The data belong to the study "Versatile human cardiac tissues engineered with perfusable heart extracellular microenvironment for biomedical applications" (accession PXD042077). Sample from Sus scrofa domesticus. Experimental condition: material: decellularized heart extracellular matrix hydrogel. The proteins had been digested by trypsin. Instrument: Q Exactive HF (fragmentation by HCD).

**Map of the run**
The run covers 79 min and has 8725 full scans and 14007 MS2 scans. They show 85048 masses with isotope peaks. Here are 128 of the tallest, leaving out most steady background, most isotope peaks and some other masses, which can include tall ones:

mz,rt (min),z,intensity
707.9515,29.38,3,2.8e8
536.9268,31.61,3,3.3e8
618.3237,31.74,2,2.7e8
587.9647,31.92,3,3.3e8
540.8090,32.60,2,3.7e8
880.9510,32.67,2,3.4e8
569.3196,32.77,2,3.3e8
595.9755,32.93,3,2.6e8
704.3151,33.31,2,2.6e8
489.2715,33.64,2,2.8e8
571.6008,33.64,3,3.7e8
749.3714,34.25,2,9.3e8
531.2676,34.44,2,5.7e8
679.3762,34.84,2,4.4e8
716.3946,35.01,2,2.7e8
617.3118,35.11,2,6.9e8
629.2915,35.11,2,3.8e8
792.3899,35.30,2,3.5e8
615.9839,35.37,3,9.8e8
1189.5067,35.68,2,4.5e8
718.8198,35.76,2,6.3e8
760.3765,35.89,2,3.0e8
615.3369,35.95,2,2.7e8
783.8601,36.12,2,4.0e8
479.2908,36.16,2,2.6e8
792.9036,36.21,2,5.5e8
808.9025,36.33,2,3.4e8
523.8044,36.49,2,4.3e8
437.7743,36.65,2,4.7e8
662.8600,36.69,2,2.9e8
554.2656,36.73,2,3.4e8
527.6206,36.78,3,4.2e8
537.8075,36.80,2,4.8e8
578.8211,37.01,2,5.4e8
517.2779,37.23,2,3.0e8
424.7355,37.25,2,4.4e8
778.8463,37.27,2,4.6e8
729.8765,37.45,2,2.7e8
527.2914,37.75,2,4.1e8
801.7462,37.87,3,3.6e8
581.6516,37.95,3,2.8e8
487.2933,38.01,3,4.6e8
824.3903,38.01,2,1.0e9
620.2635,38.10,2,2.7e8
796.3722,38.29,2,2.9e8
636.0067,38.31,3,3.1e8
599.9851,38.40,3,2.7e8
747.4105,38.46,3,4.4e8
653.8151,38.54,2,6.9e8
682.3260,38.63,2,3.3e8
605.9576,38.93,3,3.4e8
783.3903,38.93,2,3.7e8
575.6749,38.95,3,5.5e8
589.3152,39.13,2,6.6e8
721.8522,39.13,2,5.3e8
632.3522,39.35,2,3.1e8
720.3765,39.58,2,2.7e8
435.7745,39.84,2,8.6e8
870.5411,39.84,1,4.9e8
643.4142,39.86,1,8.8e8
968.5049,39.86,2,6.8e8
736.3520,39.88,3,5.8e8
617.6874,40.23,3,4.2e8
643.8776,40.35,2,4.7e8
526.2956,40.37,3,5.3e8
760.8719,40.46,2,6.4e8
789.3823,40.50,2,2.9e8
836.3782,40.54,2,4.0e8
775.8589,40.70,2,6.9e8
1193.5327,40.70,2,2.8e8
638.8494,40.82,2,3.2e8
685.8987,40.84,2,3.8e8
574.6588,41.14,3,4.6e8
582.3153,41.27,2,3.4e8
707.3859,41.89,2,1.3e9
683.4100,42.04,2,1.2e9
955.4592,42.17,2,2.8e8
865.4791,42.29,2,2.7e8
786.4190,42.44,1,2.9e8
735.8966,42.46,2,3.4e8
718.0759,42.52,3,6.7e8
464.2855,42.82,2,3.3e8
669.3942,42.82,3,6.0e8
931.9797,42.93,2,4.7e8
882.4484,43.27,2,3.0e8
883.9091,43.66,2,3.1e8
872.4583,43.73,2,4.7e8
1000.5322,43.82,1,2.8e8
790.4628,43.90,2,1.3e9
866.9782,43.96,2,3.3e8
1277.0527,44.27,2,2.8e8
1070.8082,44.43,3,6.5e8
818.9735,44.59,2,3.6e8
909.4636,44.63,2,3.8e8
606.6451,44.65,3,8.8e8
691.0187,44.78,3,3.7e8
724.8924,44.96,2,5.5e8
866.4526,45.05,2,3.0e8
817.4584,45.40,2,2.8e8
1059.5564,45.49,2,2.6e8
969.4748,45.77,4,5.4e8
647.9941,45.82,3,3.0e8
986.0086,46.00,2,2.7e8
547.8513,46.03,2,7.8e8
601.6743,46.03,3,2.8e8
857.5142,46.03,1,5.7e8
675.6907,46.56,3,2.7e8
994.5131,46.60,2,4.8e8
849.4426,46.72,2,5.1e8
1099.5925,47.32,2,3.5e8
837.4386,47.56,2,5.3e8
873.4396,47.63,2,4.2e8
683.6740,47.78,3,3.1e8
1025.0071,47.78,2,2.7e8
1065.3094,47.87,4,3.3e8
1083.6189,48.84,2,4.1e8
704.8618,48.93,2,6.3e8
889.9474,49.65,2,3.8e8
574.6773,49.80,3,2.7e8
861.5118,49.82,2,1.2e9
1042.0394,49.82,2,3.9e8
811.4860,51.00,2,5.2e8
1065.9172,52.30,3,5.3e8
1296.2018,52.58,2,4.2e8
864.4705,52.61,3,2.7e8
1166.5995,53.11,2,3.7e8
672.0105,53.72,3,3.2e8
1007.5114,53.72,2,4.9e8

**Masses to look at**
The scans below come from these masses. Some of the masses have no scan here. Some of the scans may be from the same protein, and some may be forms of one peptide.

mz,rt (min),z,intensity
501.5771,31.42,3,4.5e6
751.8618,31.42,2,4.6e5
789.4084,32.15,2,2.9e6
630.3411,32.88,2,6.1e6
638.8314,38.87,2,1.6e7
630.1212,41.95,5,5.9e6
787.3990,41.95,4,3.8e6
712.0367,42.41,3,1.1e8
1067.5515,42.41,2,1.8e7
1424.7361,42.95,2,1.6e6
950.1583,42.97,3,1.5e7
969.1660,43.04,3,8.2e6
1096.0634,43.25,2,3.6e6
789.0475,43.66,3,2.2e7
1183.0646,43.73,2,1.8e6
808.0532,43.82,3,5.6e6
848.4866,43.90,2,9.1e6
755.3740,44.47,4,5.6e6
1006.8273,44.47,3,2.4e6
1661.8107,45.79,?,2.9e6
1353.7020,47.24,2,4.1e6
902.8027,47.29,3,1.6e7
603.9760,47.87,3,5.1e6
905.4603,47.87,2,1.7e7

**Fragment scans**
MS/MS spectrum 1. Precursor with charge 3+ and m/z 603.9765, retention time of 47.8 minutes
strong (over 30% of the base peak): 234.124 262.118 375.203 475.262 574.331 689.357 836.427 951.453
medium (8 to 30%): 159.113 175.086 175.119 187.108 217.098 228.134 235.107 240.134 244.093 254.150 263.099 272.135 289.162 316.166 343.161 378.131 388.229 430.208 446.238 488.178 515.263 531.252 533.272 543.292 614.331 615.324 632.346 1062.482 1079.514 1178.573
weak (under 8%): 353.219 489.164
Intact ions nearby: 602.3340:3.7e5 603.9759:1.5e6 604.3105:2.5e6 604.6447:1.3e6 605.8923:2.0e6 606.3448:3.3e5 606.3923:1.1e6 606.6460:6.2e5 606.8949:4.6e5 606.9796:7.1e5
Possible sequences:
* NFLASVVQDFDVSVNR [almost certain]
Source protein: Collagen type VI alpha 6 chain (COL6A6, A0A8D1BDC1)
Matched peaks:
  159.113 internal SV-CO
  175.119 y1
  187.108 internal SV
  228.134 internal VQ
  234.124 a2
  244.093 internal QD
  262.118 b2
  272.135 y2-NH3
  289.162 y2
  343.161 internal VQD
  375.203 b3
  378.131 internal DFD
  388.229 y3
  446.238 b4
  475.262 y4
  515.263 b5-H2O
  531.252 y9-H2O++
  533.272 b5
  574.331 y5
  614.331 b6-H2O
  632.346 b6
  689.357 y6
  836.427 y7
  951.453 y8
  1062.482 y9-NH3
  1079.514 y9
  1178.573 y10

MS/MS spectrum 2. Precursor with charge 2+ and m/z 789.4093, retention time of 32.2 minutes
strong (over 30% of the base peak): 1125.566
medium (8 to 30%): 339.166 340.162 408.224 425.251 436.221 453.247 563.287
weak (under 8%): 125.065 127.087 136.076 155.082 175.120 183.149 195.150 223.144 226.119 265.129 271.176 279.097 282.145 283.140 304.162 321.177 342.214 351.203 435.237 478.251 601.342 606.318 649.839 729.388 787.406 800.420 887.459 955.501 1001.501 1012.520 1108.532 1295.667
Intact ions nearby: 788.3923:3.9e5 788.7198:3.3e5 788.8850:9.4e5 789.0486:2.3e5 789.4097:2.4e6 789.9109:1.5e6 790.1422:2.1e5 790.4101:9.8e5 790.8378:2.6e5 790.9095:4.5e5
Possible sequences:
* GPQGLP(ox)GPAGEAGIQGR [highly likely]
Source protein: Collagen type VI alpha 6 chain (COL6A6, A0A8D1BDC1)
Matched peaks:
  127.087 a2
  155.082 b2
  175.120 y1
  226.119 internal PQ
  265.129 b3-H2O
  283.140 b3
  339.166 internal P(ox)GPA
  340.162 b4
  425.251 a5
  435.237 b5-H2O
  436.221 b5-NH3
  453.247 b5
  478.251 y10++
  563.287 y12++
  601.342 y6
  787.406 y8
  955.501 y10
  1012.520 y11
  1108.532 y12-NH3
  1125.566 y12
  1295.667 y14

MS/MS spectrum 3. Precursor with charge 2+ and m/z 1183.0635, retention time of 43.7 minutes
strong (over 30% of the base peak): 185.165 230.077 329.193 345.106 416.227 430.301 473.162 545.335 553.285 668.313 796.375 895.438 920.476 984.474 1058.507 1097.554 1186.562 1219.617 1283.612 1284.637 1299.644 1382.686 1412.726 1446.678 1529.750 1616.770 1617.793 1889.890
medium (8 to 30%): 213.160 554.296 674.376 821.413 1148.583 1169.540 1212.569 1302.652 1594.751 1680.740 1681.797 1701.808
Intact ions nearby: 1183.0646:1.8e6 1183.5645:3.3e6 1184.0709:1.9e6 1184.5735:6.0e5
Possible sequences:
* GLASFSTC(cam)ELIQYVQDHSPGR [almost certain]
Source protein: Collagen type VI alpha 6 chain (COL6A6, A0A8D1BDC1)
Matched peaks:
  329.193 y3
  416.227 y4
  553.285 y5
  668.313 y6
  796.375 y7
  895.438 y8
  1058.507 y9
  1169.540 y10-NH3
  1186.562 y10
  1299.644 y11
  1412.726 y12
  1701.808 y14
  1889.890 y16

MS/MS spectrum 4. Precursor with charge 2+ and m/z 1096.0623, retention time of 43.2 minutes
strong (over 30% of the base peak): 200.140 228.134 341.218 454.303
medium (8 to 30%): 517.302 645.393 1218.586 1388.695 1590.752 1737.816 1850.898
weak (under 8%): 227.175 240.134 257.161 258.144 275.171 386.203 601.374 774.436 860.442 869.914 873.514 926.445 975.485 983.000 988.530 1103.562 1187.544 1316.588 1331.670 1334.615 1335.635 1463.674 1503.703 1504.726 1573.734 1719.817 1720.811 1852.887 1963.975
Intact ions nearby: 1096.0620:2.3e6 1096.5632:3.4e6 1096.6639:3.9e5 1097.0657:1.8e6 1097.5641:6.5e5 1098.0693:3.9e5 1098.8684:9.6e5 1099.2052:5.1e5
Possible sequences:
* (cam)-VALLFSDGLDDDVEKLEQK [more likely than not]
Source protein: Collagen type VI alpha 6 chain (COL6A6, A0A8D1BDC1), if the peptide is right
Matched peaks:
  200.140 a2
  227.175 internal LL
  228.134 b2
  257.161 y2-H2O
  258.144 y2-NH3
  275.171 y2
  341.218 b3
  386.203 y3-H2O
  454.303 b4
  517.302 y4
  601.374 b5
  645.393 y5
  774.436 y6
  873.514 y7
  988.530 y8
  1103.562 y9
  1218.586 y10
  1331.670 y11
  1388.695 y12
  1573.734 y14-NH3
  1590.752 y14
  1719.817 y15-H2O
  1720.811 y15-H2O isotope
  1737.816 y15
  1850.898 y16
  1963.975 y17

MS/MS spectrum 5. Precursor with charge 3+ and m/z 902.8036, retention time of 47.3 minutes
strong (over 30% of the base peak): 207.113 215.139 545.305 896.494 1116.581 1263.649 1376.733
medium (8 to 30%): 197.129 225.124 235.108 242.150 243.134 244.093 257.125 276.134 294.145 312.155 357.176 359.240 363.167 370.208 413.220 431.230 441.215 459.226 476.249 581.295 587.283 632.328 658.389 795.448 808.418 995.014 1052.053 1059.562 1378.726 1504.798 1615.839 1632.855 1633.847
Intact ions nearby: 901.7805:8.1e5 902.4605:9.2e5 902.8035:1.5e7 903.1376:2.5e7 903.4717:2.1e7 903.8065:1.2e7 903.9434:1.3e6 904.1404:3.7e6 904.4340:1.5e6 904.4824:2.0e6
Possible sequences:
* EISFQIENIQQIFGYTHIGEALR [almost certain]
Source protein: Collagen type VI alpha 6 chain (COL6A6, A0A8D1BDC1)
Matched peaks:
  207.113 internal SF-CO
  215.139 a2
  225.124 b2-H2O
  235.108 internal SF
  242.150 internal QI
  243.134 b2
  244.093 internal EN
  257.125 internal QQ
  276.134 internal FQ
  312.155 b3-H2O
  357.176 internal IEN
  359.240 y3
  363.167 internal SFQ
  370.208 internal IQQ
  459.226 b4-H2O
  476.249 internal ISFQ
  545.305 y5
  587.283 b5-H2O
  632.328 y11++
  658.389 y6
  795.448 y7
  808.418 y14-NH3++
  896.494 y8
  995.014 y17++
  1059.562 y9
  1116.581 y10
  1263.649 y11
  1376.733 y12
  1504.798 y13
  1632.855 y14
  1633.847 y14 isotope

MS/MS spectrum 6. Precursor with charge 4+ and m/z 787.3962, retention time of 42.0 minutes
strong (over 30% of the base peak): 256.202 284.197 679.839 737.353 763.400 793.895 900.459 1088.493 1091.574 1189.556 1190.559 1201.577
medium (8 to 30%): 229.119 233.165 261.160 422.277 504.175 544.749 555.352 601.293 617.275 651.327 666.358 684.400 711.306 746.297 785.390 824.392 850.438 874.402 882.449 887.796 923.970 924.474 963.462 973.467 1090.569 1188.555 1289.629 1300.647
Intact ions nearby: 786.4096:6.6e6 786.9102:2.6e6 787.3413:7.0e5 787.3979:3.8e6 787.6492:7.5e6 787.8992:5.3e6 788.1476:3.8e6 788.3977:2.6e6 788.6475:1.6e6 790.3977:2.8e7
Possible sequences:
* VDC(cam)EIEKVDLVFLLDGSNSIHPEDFKK [almost certain]
Source protein: Collagen type VI alpha 6 chain (COL6A6, A0A8D1BDC1)
Matched peaks:
  229.119 internal DL
  233.165 internal FL-CO
  261.160 internal FL
  422.277 y3
  504.175 b4
  544.749 b9++
  601.293 b10++
  651.327 y11++
  679.839 y12++
  737.353 y13++
  746.297 b6
  763.400 y6
  793.895 y14++
  850.438 y15++
  874.402 b7
  882.449 y7-H2O
  900.459 y7
  923.970 y16++
  924.474 y16++ isotope
  973.467 b8
  1088.493 b9
  1201.577 b10
  1300.647 b11

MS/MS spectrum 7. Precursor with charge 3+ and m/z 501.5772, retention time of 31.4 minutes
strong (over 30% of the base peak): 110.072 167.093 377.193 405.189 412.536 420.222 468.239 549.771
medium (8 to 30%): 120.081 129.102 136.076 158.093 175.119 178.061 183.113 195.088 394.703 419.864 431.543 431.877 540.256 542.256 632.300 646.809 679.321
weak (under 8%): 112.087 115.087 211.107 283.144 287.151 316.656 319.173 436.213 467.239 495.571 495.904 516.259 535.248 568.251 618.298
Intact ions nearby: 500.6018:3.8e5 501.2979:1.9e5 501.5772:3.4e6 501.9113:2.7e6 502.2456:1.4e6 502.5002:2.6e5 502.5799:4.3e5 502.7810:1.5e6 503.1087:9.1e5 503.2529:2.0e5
Possible sequences:
* (pyro)-QVGHYFRPDTGSR [almost certain]
Source protein: Collagen type VI alpha 6 chain (COL6A6, A0A8D1BDC1)
Matched peaks:
  110.072 imm. H
  112.087 imm. R-NH3
  120.081 imm. F
  136.076 imm. Y
  158.093 y1-NH3
  167.093 internal GH-CO
  175.119 y1
  183.113 a2
  195.088 internal GH
  211.107 b2
  316.656 y6++
  319.173 y3
  377.193 a4
  394.703 y7++
  405.189 b4
  412.536 y10+++
  420.222 y4
  431.543 y11+++
  431.877 y11+++ isotope
  436.213 b7++
  467.239 internal YFR
  468.239 y8++
  495.571 p-H2O+++
  495.904 p-NH3+++
  516.259 internal FRPD
  535.248 y5
  540.256 a5
  542.256 b9++
  549.771 y9++
  568.251 b5
  618.298 y10++
  632.300 y6
  646.809 y11++

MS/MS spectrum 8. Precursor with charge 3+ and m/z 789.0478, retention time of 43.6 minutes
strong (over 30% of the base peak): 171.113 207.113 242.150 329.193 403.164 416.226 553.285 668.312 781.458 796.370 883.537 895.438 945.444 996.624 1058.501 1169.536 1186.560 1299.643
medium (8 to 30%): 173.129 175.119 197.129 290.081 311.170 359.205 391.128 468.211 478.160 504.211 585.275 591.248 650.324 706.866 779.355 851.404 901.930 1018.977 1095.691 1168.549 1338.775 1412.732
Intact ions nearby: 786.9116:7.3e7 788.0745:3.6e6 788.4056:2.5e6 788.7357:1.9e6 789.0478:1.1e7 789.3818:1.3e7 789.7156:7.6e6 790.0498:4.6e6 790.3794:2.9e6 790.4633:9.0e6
Same neutral mass as scan 3, at another charge and at about the same time. The peaks in common include scan 3's y5, y6, y7, y8, y9, y10, y11 and y12.
Possible sequences:
* GLASFSTC(cam)ELIQYVQDHSPGR [almost certain]
Source protein: Collagen type VI alpha 6 chain (COL6A6, A0A8D1BDC1)
Matched peaks:
  171.113 b2
  175.119 y1
  242.150 b3
  290.081 internal C(cam)E
  311.170 b4-H2O
  329.193 y3
  391.128 internal TC(cam)E
  403.164 internal C(cam)EL
  416.226 y4
  478.160 internal STC(cam)E
  504.211 internal TC(cam)EL
  553.285 y5
  585.275 y10-NH3++
  650.324 y11++
  668.312 y6
  706.866 y12++
  796.370 y7
  851.404 y14++
  895.438 y8
  901.930 y15++
  945.444 y16++
  1018.977 b18++
  1058.501 y9
  1168.549 y10-H2O
  1169.536 y10-NH3
  1186.560 y10
  1299.643 y11
  1412.732 y12

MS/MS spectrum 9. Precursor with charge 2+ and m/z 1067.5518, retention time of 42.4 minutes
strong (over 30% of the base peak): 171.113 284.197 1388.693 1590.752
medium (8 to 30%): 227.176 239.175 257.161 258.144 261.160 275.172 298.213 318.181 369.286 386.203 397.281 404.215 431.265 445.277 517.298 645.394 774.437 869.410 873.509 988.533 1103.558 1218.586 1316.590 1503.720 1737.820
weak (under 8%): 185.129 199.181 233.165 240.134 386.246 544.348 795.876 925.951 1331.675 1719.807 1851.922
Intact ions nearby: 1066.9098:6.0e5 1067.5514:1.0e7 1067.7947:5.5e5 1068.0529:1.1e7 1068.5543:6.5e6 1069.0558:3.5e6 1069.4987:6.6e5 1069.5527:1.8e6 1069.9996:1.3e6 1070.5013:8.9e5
Possible sequences:
* VALLFSDGLDDDVEKLEQK [almost certain]
Source protein: Collagen type VI alpha 6 chain (COL6A6, A0A8D1BDC1)
Matched peaks:
  171.113 b2
  185.129 internal AL
  199.181 internal LL-CO
  227.176 internal LL
  233.165 internal LF-CO
  257.161 y2-H2O
  258.144 y2-NH3
  261.160 internal LF
  275.172 y2
  284.197 b3
  298.213 internal ALL
  369.286 a4
  386.203 y3-H2O
  397.281 b4
  404.215 y3
  517.298 y4
  544.348 b5
  645.394 y5
  774.437 y6
  795.876 y14++
  869.410 y15++
  873.509 y7
  925.951 y16++
  988.533 y8
  1103.558 y9
  1218.586 y10
  1331.675 y11
  1388.693 y12
  1503.720 y13
  1590.752 y14
  1719.807 y15-H2O
  1737.820 y15

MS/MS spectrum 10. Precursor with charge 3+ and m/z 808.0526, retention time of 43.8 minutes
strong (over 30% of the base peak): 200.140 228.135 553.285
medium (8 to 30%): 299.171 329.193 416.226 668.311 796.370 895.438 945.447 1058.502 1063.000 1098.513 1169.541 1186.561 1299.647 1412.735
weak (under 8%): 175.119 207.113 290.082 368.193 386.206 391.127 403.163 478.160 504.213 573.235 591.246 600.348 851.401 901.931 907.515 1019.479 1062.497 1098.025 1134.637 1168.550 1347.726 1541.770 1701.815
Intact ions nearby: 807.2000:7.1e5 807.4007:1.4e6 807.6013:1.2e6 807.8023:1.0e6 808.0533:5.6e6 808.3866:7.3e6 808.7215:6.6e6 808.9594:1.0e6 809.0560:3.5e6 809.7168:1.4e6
Against scan 8, this peptide measures about 57.01 Da heavier. Recurring here: scan 8's y8, y9, y10, y11, y12, y14++, y15++ and y16++. Moved by the same mass: scan 8's b2 to 228.135, b3 to 299.171.
Possible sequences:
* (cam)-GLASFSTC(cam)ELIQYVQDHSPGR [more likely than not]
Source protein: Collagen type VI alpha 6 chain (COL6A6, A0A8D1BDC1), if the peptide is right
Matched peaks:
  175.119 y1
  200.140 a2
  228.135 b2
  290.082 internal C(cam)E
  299.171 b3
  329.193 y3
  368.193 b4-H2O
  386.206 b4
  391.127 internal TC(cam)E
  403.163 internal C(cam)EL
  416.226 y4
  478.160 internal STC(cam)E
  504.213 internal TC(cam)EL
  553.285 y5
  668.311 y6
  796.370 y7
  851.401 y14++
  895.438 y8
  901.931 y15++
  945.447 y16++
  1058.502 y9
  1062.497 y18++
  1063.000 y18++ isotope
  1168.550 y10-H2O
  1169.541 y10-NH3
  1186.561 y10
  1299.647 y11
  1412.735 y12
  1541.770 y13
  1701.815 y14

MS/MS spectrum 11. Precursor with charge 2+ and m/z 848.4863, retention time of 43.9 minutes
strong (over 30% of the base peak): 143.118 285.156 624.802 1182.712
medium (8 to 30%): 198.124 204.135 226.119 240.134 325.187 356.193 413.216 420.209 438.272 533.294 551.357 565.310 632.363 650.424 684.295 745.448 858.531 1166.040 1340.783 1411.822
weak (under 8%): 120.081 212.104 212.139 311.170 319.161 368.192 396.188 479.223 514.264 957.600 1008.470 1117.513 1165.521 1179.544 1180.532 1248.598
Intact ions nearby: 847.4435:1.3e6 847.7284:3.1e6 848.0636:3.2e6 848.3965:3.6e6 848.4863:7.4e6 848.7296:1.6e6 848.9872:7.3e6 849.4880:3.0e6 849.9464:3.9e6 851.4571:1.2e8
Possible sequences:
* (cam)-INAGTPQVLLVLTDGK [more likely than not]
Source protein: Collagen type VI alpha 6 chain (COL6A6, A0A8D1BDC1), if the peptide is right
Matched peaks:
  143.118 a1
  198.124 internal PQ-CO
  204.135 y2
  226.119 internal PQ
  285.156 b2
  319.161 y3
  325.187 internal PQV
  356.193 b3
  396.188 b4-NH3
  413.216 b4
  420.209 y4
  438.272 internal PQVL
  514.264 b5
  533.294 y5
  551.357 internal PQVLL
  632.363 y6
  650.424 internal PQVLLV
  745.448 y7
  858.531 y8
  957.600 y9
  1182.712 y11
  1340.783 y13
  1411.822 y14

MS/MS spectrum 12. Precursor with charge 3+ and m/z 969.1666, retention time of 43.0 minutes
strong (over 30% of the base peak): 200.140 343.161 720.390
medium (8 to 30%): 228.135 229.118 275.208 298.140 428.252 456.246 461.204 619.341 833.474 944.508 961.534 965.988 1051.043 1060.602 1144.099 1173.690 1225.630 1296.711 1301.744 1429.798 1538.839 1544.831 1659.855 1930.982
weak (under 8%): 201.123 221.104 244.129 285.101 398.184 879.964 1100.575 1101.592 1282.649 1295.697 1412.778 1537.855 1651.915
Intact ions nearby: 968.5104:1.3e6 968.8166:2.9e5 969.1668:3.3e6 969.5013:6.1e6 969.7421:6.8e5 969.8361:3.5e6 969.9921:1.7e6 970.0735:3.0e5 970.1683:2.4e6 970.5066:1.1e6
Possible sequences:
* (cam)-GIDIYSVGIGDVDDQQLVQITGTADKK [more likely than not]
Source protein: Collagen type VI alpha 6 chain (COL6A6, A0A8D1BDC1), if the peptide is right
Matched peaks:
  200.140 a2
  201.123 internal ID-CO
  228.135 b2
  229.118 internal ID
  244.129 internal DK
  275.208 y2
  343.161 b3
  428.252 a4
  456.246 b4
  619.341 y6
  720.390 y7
  833.474 y8
  879.964 y16++
  944.508 y9-NH3
  961.534 y9
  965.988 y18++
  1051.043 y20++
  1060.602 y10
  1100.575 y21++
  1144.099 y22++
  1173.690 y11
  1225.630 y23++
  1301.744 y12
  1412.778 y13-NH3
  1429.798 y13
  1544.831 y14
  1659.855 y15
  1930.982 y18

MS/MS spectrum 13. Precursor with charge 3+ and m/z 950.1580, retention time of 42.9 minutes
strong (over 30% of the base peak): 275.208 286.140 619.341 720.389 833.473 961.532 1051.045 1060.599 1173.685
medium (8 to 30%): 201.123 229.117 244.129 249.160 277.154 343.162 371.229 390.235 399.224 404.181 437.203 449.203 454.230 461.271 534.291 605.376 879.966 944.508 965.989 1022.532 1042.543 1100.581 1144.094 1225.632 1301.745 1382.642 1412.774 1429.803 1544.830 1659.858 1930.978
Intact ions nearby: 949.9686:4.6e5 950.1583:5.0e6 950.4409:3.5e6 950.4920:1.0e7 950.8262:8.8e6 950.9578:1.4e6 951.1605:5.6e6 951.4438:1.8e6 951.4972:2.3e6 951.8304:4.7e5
Possible sequences:
* GIDIYSVGIGDVDDQQLVQITGTADKK [almost certain]
Source protein: Collagen type VI alpha 6 chain (COL6A6, A0A8D1BDC1)
Matched peaks:
  201.123 internal ID-CO
  229.117 internal ID
  244.129 internal DK
  249.160 internal IY-CO
  275.208 y2
  277.154 internal IY
  286.140 b3
  343.162 internal GIGD
  371.229 a4
  390.235 y3
  399.224 b4
  461.271 y4
  619.341 y6
  720.389 y7
  833.473 y8
  879.966 y16++
  944.508 y9-NH3
  961.532 y9
  965.989 y18++
  1022.532 y19++
  1051.045 y20++
  1060.599 y10
  1100.581 y21++
  1144.094 y22++
  1173.685 y11
  1225.632 y23++
  1301.745 y12
  1412.774 y13-NH3
  1429.803 y13
  1544.830 y14
  1659.858 y15
  1930.978 y18

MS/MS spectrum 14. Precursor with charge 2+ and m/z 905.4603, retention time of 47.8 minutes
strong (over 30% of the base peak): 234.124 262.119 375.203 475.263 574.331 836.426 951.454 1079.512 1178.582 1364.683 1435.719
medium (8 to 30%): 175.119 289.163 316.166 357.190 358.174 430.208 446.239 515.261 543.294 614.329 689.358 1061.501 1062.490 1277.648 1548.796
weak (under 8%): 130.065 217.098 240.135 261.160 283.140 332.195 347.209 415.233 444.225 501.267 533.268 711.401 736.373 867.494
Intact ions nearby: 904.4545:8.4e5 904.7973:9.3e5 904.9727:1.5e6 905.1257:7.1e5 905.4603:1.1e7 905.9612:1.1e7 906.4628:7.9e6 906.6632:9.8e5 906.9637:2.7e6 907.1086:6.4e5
Same neutral mass as scan 1, at another charge and at about the same time. Shared peaks include scan 1's y2, y4, y5, y6, y7, y8, y9 and y10.
Possible sequences:
* NFLASVVQDFDVSVNR [almost certain]
Source protein: Collagen type VI alpha 6 chain (COL6A6, A0A8D1BDC1)
Matched peaks:
  175.119 y1
  234.124 a2
  261.160 internal FL
  262.119 b2
  289.163 y2
  332.195 internal FLA
  347.209 a3
  357.190 b3-H2O
  358.174 b3-NH3
  375.203 b3
  446.239 b4
  475.263 y4
  515.261 b5-H2O
  533.268 b5
  574.331 y5
  614.329 b6-H2O
  689.358 y6
  836.426 y7
  951.454 y8
  1061.501 y9-H2O
  1062.490 y9-NH3
  1079.512 y9
  1178.582 y10
  1277.648 y11
  1364.683 y12
  1435.719 y13
  1548.796 y14

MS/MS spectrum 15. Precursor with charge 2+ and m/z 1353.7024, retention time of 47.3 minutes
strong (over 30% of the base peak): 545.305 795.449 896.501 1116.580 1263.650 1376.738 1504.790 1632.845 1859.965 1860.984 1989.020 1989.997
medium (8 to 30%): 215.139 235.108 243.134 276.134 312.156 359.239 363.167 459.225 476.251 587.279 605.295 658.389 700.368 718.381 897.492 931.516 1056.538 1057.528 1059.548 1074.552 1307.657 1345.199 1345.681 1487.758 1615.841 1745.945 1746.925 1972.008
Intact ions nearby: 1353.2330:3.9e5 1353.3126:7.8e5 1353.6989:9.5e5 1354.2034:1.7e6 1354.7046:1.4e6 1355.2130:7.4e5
The same neutral mass as scan 5, in a different charge state and at about the same time. Shared peaks include scan 5's y7, y8, y9, y10, y11, y12, y13 and y14.
Possible sequences:
* EISFQIENIQQIFGYTHIGEALR [almost certain]
Source protein: Collagen type VI alpha 6 chain (COL6A6, A0A8D1BDC1)
Matched peaks:
  215.139 a2
  235.108 internal SF
  243.134 b2
  276.134 internal FQ
  312.156 b3-H2O
  359.239 y3
  363.167 internal SFQ
  459.225 b4-H2O
  476.251 internal ISFQ
  545.305 y5
  587.279 b5-H2O
  605.295 b5
  658.389 y6
  700.368 b6-H2O
  718.381 b6
  795.449 y7
  896.501 y8
  1056.538 b9-H2O
  1057.528 b9-NH3
  1059.548 y9
  1074.552 b9
  1116.580 y10
  1263.650 y11
  1345.199 p-NH3++
  1376.738 y12
  1487.758 y13-NH3
  1504.790 y13
  1615.841 y14-NH3
  1632.845 y14
  1745.945 y15
  1859.965 y16
  1860.984 y16 isotope
  1972.008 y17-NH3
  1989.020 y17

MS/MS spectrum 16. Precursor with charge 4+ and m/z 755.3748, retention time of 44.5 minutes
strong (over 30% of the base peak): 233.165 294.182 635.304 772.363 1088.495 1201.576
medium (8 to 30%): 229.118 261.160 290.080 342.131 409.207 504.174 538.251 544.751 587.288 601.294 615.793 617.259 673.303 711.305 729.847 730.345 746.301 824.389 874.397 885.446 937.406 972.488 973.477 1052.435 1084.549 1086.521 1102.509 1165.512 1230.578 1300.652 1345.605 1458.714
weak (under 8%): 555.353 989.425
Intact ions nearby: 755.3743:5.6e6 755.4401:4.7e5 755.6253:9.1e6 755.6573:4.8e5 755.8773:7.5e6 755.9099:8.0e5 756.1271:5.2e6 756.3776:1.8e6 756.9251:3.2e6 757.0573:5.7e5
Compared with scan 6, the neutral mass is about 128.09 Da lighter. Recurring here: scan 6's b6, b7, b8, b9, b9++, b10, b10++ and b11. Shifted by that mass, divided by the ion's charge: that scan's y6 to 635.304 (y5 here), y7 to 772.363 (y6 here), y12++ to 615.793 (y11++ here), y13++ to 673.303 (y12++ here), y14++ to 729.847 (y13++ here).
Possible sequences:
* VDC(cam)EIEKVDLVFLLDGSNSIHPEDFK [almost certain]
Source protein: Collagen type VI alpha 6 chain (COL6A6, A0A8D1BDC1)
Matched peaks:
  229.118 internal DL
  233.165 internal FL-CO
  261.160 internal FL
  290.080 internal C(cam)E
  294.182 y2
  342.131 internal PED
  409.207 y3
  504.174 b4
  538.251 y4
  544.751 b9++
  601.294 b10++
  615.793 y11++
  617.259 b5
  635.304 y5
  673.303 y12++
  729.847 y13++
  730.345 y13++ isotope
  746.301 b6
  772.363 y6
  874.397 b7
  885.446 y7
  972.488 y8
  973.477 b8
  1086.521 y9
  1088.495 b9
  1201.576 b10
  1230.578 y11
  1300.652 b11
  1345.605 y12

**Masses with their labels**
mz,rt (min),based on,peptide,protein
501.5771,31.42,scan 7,(pyro)-QVGHYFRPDTGSR,COL6A6
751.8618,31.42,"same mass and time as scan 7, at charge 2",(pyro)-QVGHYFRPDTGSR,COL6A6
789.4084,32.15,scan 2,GPQGLP(ox)GPAGEAGIQGR,COL6A6
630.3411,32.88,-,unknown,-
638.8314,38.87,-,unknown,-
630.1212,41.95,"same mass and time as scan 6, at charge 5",VDC(cam)EIEKVDLVFLLDGSNSIHPEDFKK,COL6A6
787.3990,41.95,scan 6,VDC(cam)EIEKVDLVFLLDGSNSIHPEDFKK,COL6A6
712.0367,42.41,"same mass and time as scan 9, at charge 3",VALLFSDGLDDDVEKLEQK,COL6A6
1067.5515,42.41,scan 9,VALLFSDGLDDDVEKLEQK,COL6A6
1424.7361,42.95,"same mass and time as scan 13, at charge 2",GIDIYSVGIGDVDDQQLVQITGTADKK,COL6A6
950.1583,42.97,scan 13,GIDIYSVGIGDVDDQQLVQITGTADKK,COL6A6
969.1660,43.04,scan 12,(cam)-GIDIYSVGIGDVDDQQLVQITGTADKK (uncertain),"COL6A6, if the peptide is right"
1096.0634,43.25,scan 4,(cam)-VALLFSDGLDDDVEKLEQK (uncertain),"COL6A6, if the peptide is right"
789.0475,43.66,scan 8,GLASFSTC(cam)ELIQYVQDHSPGR,COL6A6
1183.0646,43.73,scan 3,GLASFSTC(cam)ELIQYVQDHSPGR,COL6A6
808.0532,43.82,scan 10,(cam)-GLASFSTC(cam)ELIQYVQDHSPGR (uncertain),"COL6A6, if the peptide is right"
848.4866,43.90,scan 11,(cam)-INAGTPQVLLVLTDGK (uncertain),"COL6A6, if the peptide is right"
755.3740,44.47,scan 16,VDC(cam)EIEKVDLVFLLDGSNSIHPEDFK,COL6A6
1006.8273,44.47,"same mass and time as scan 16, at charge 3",VDC(cam)EIEKVDLVFLLDGSNSIHPEDFK,COL6A6
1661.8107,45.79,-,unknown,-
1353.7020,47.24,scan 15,EISFQIENIQQIFGYTHIGEALR,COL6A6
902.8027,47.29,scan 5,EISFQIENIQQIFGYTHIGEALR,COL6A6
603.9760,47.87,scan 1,NFLASVVQDFDVSVNR,COL6A6
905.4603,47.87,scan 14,NFLASVVQDFDVSVNR,COL6A6

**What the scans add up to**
- Scans 1, 2, 3, 5, 6, 7, 8, 9, 13, 14, 15 and 16: 9 peptides of Collagen type VI alpha 6 chain (COL6A6, A0A8D1BDC1). These scans cover residues 990-1016, 1019-1034, 1060-1095, 1127-1153, 1296-1314, 1601-1617 and 1723-1743 of its 2268 residues. Scans 4, 10, 11 and 12 may belong here too.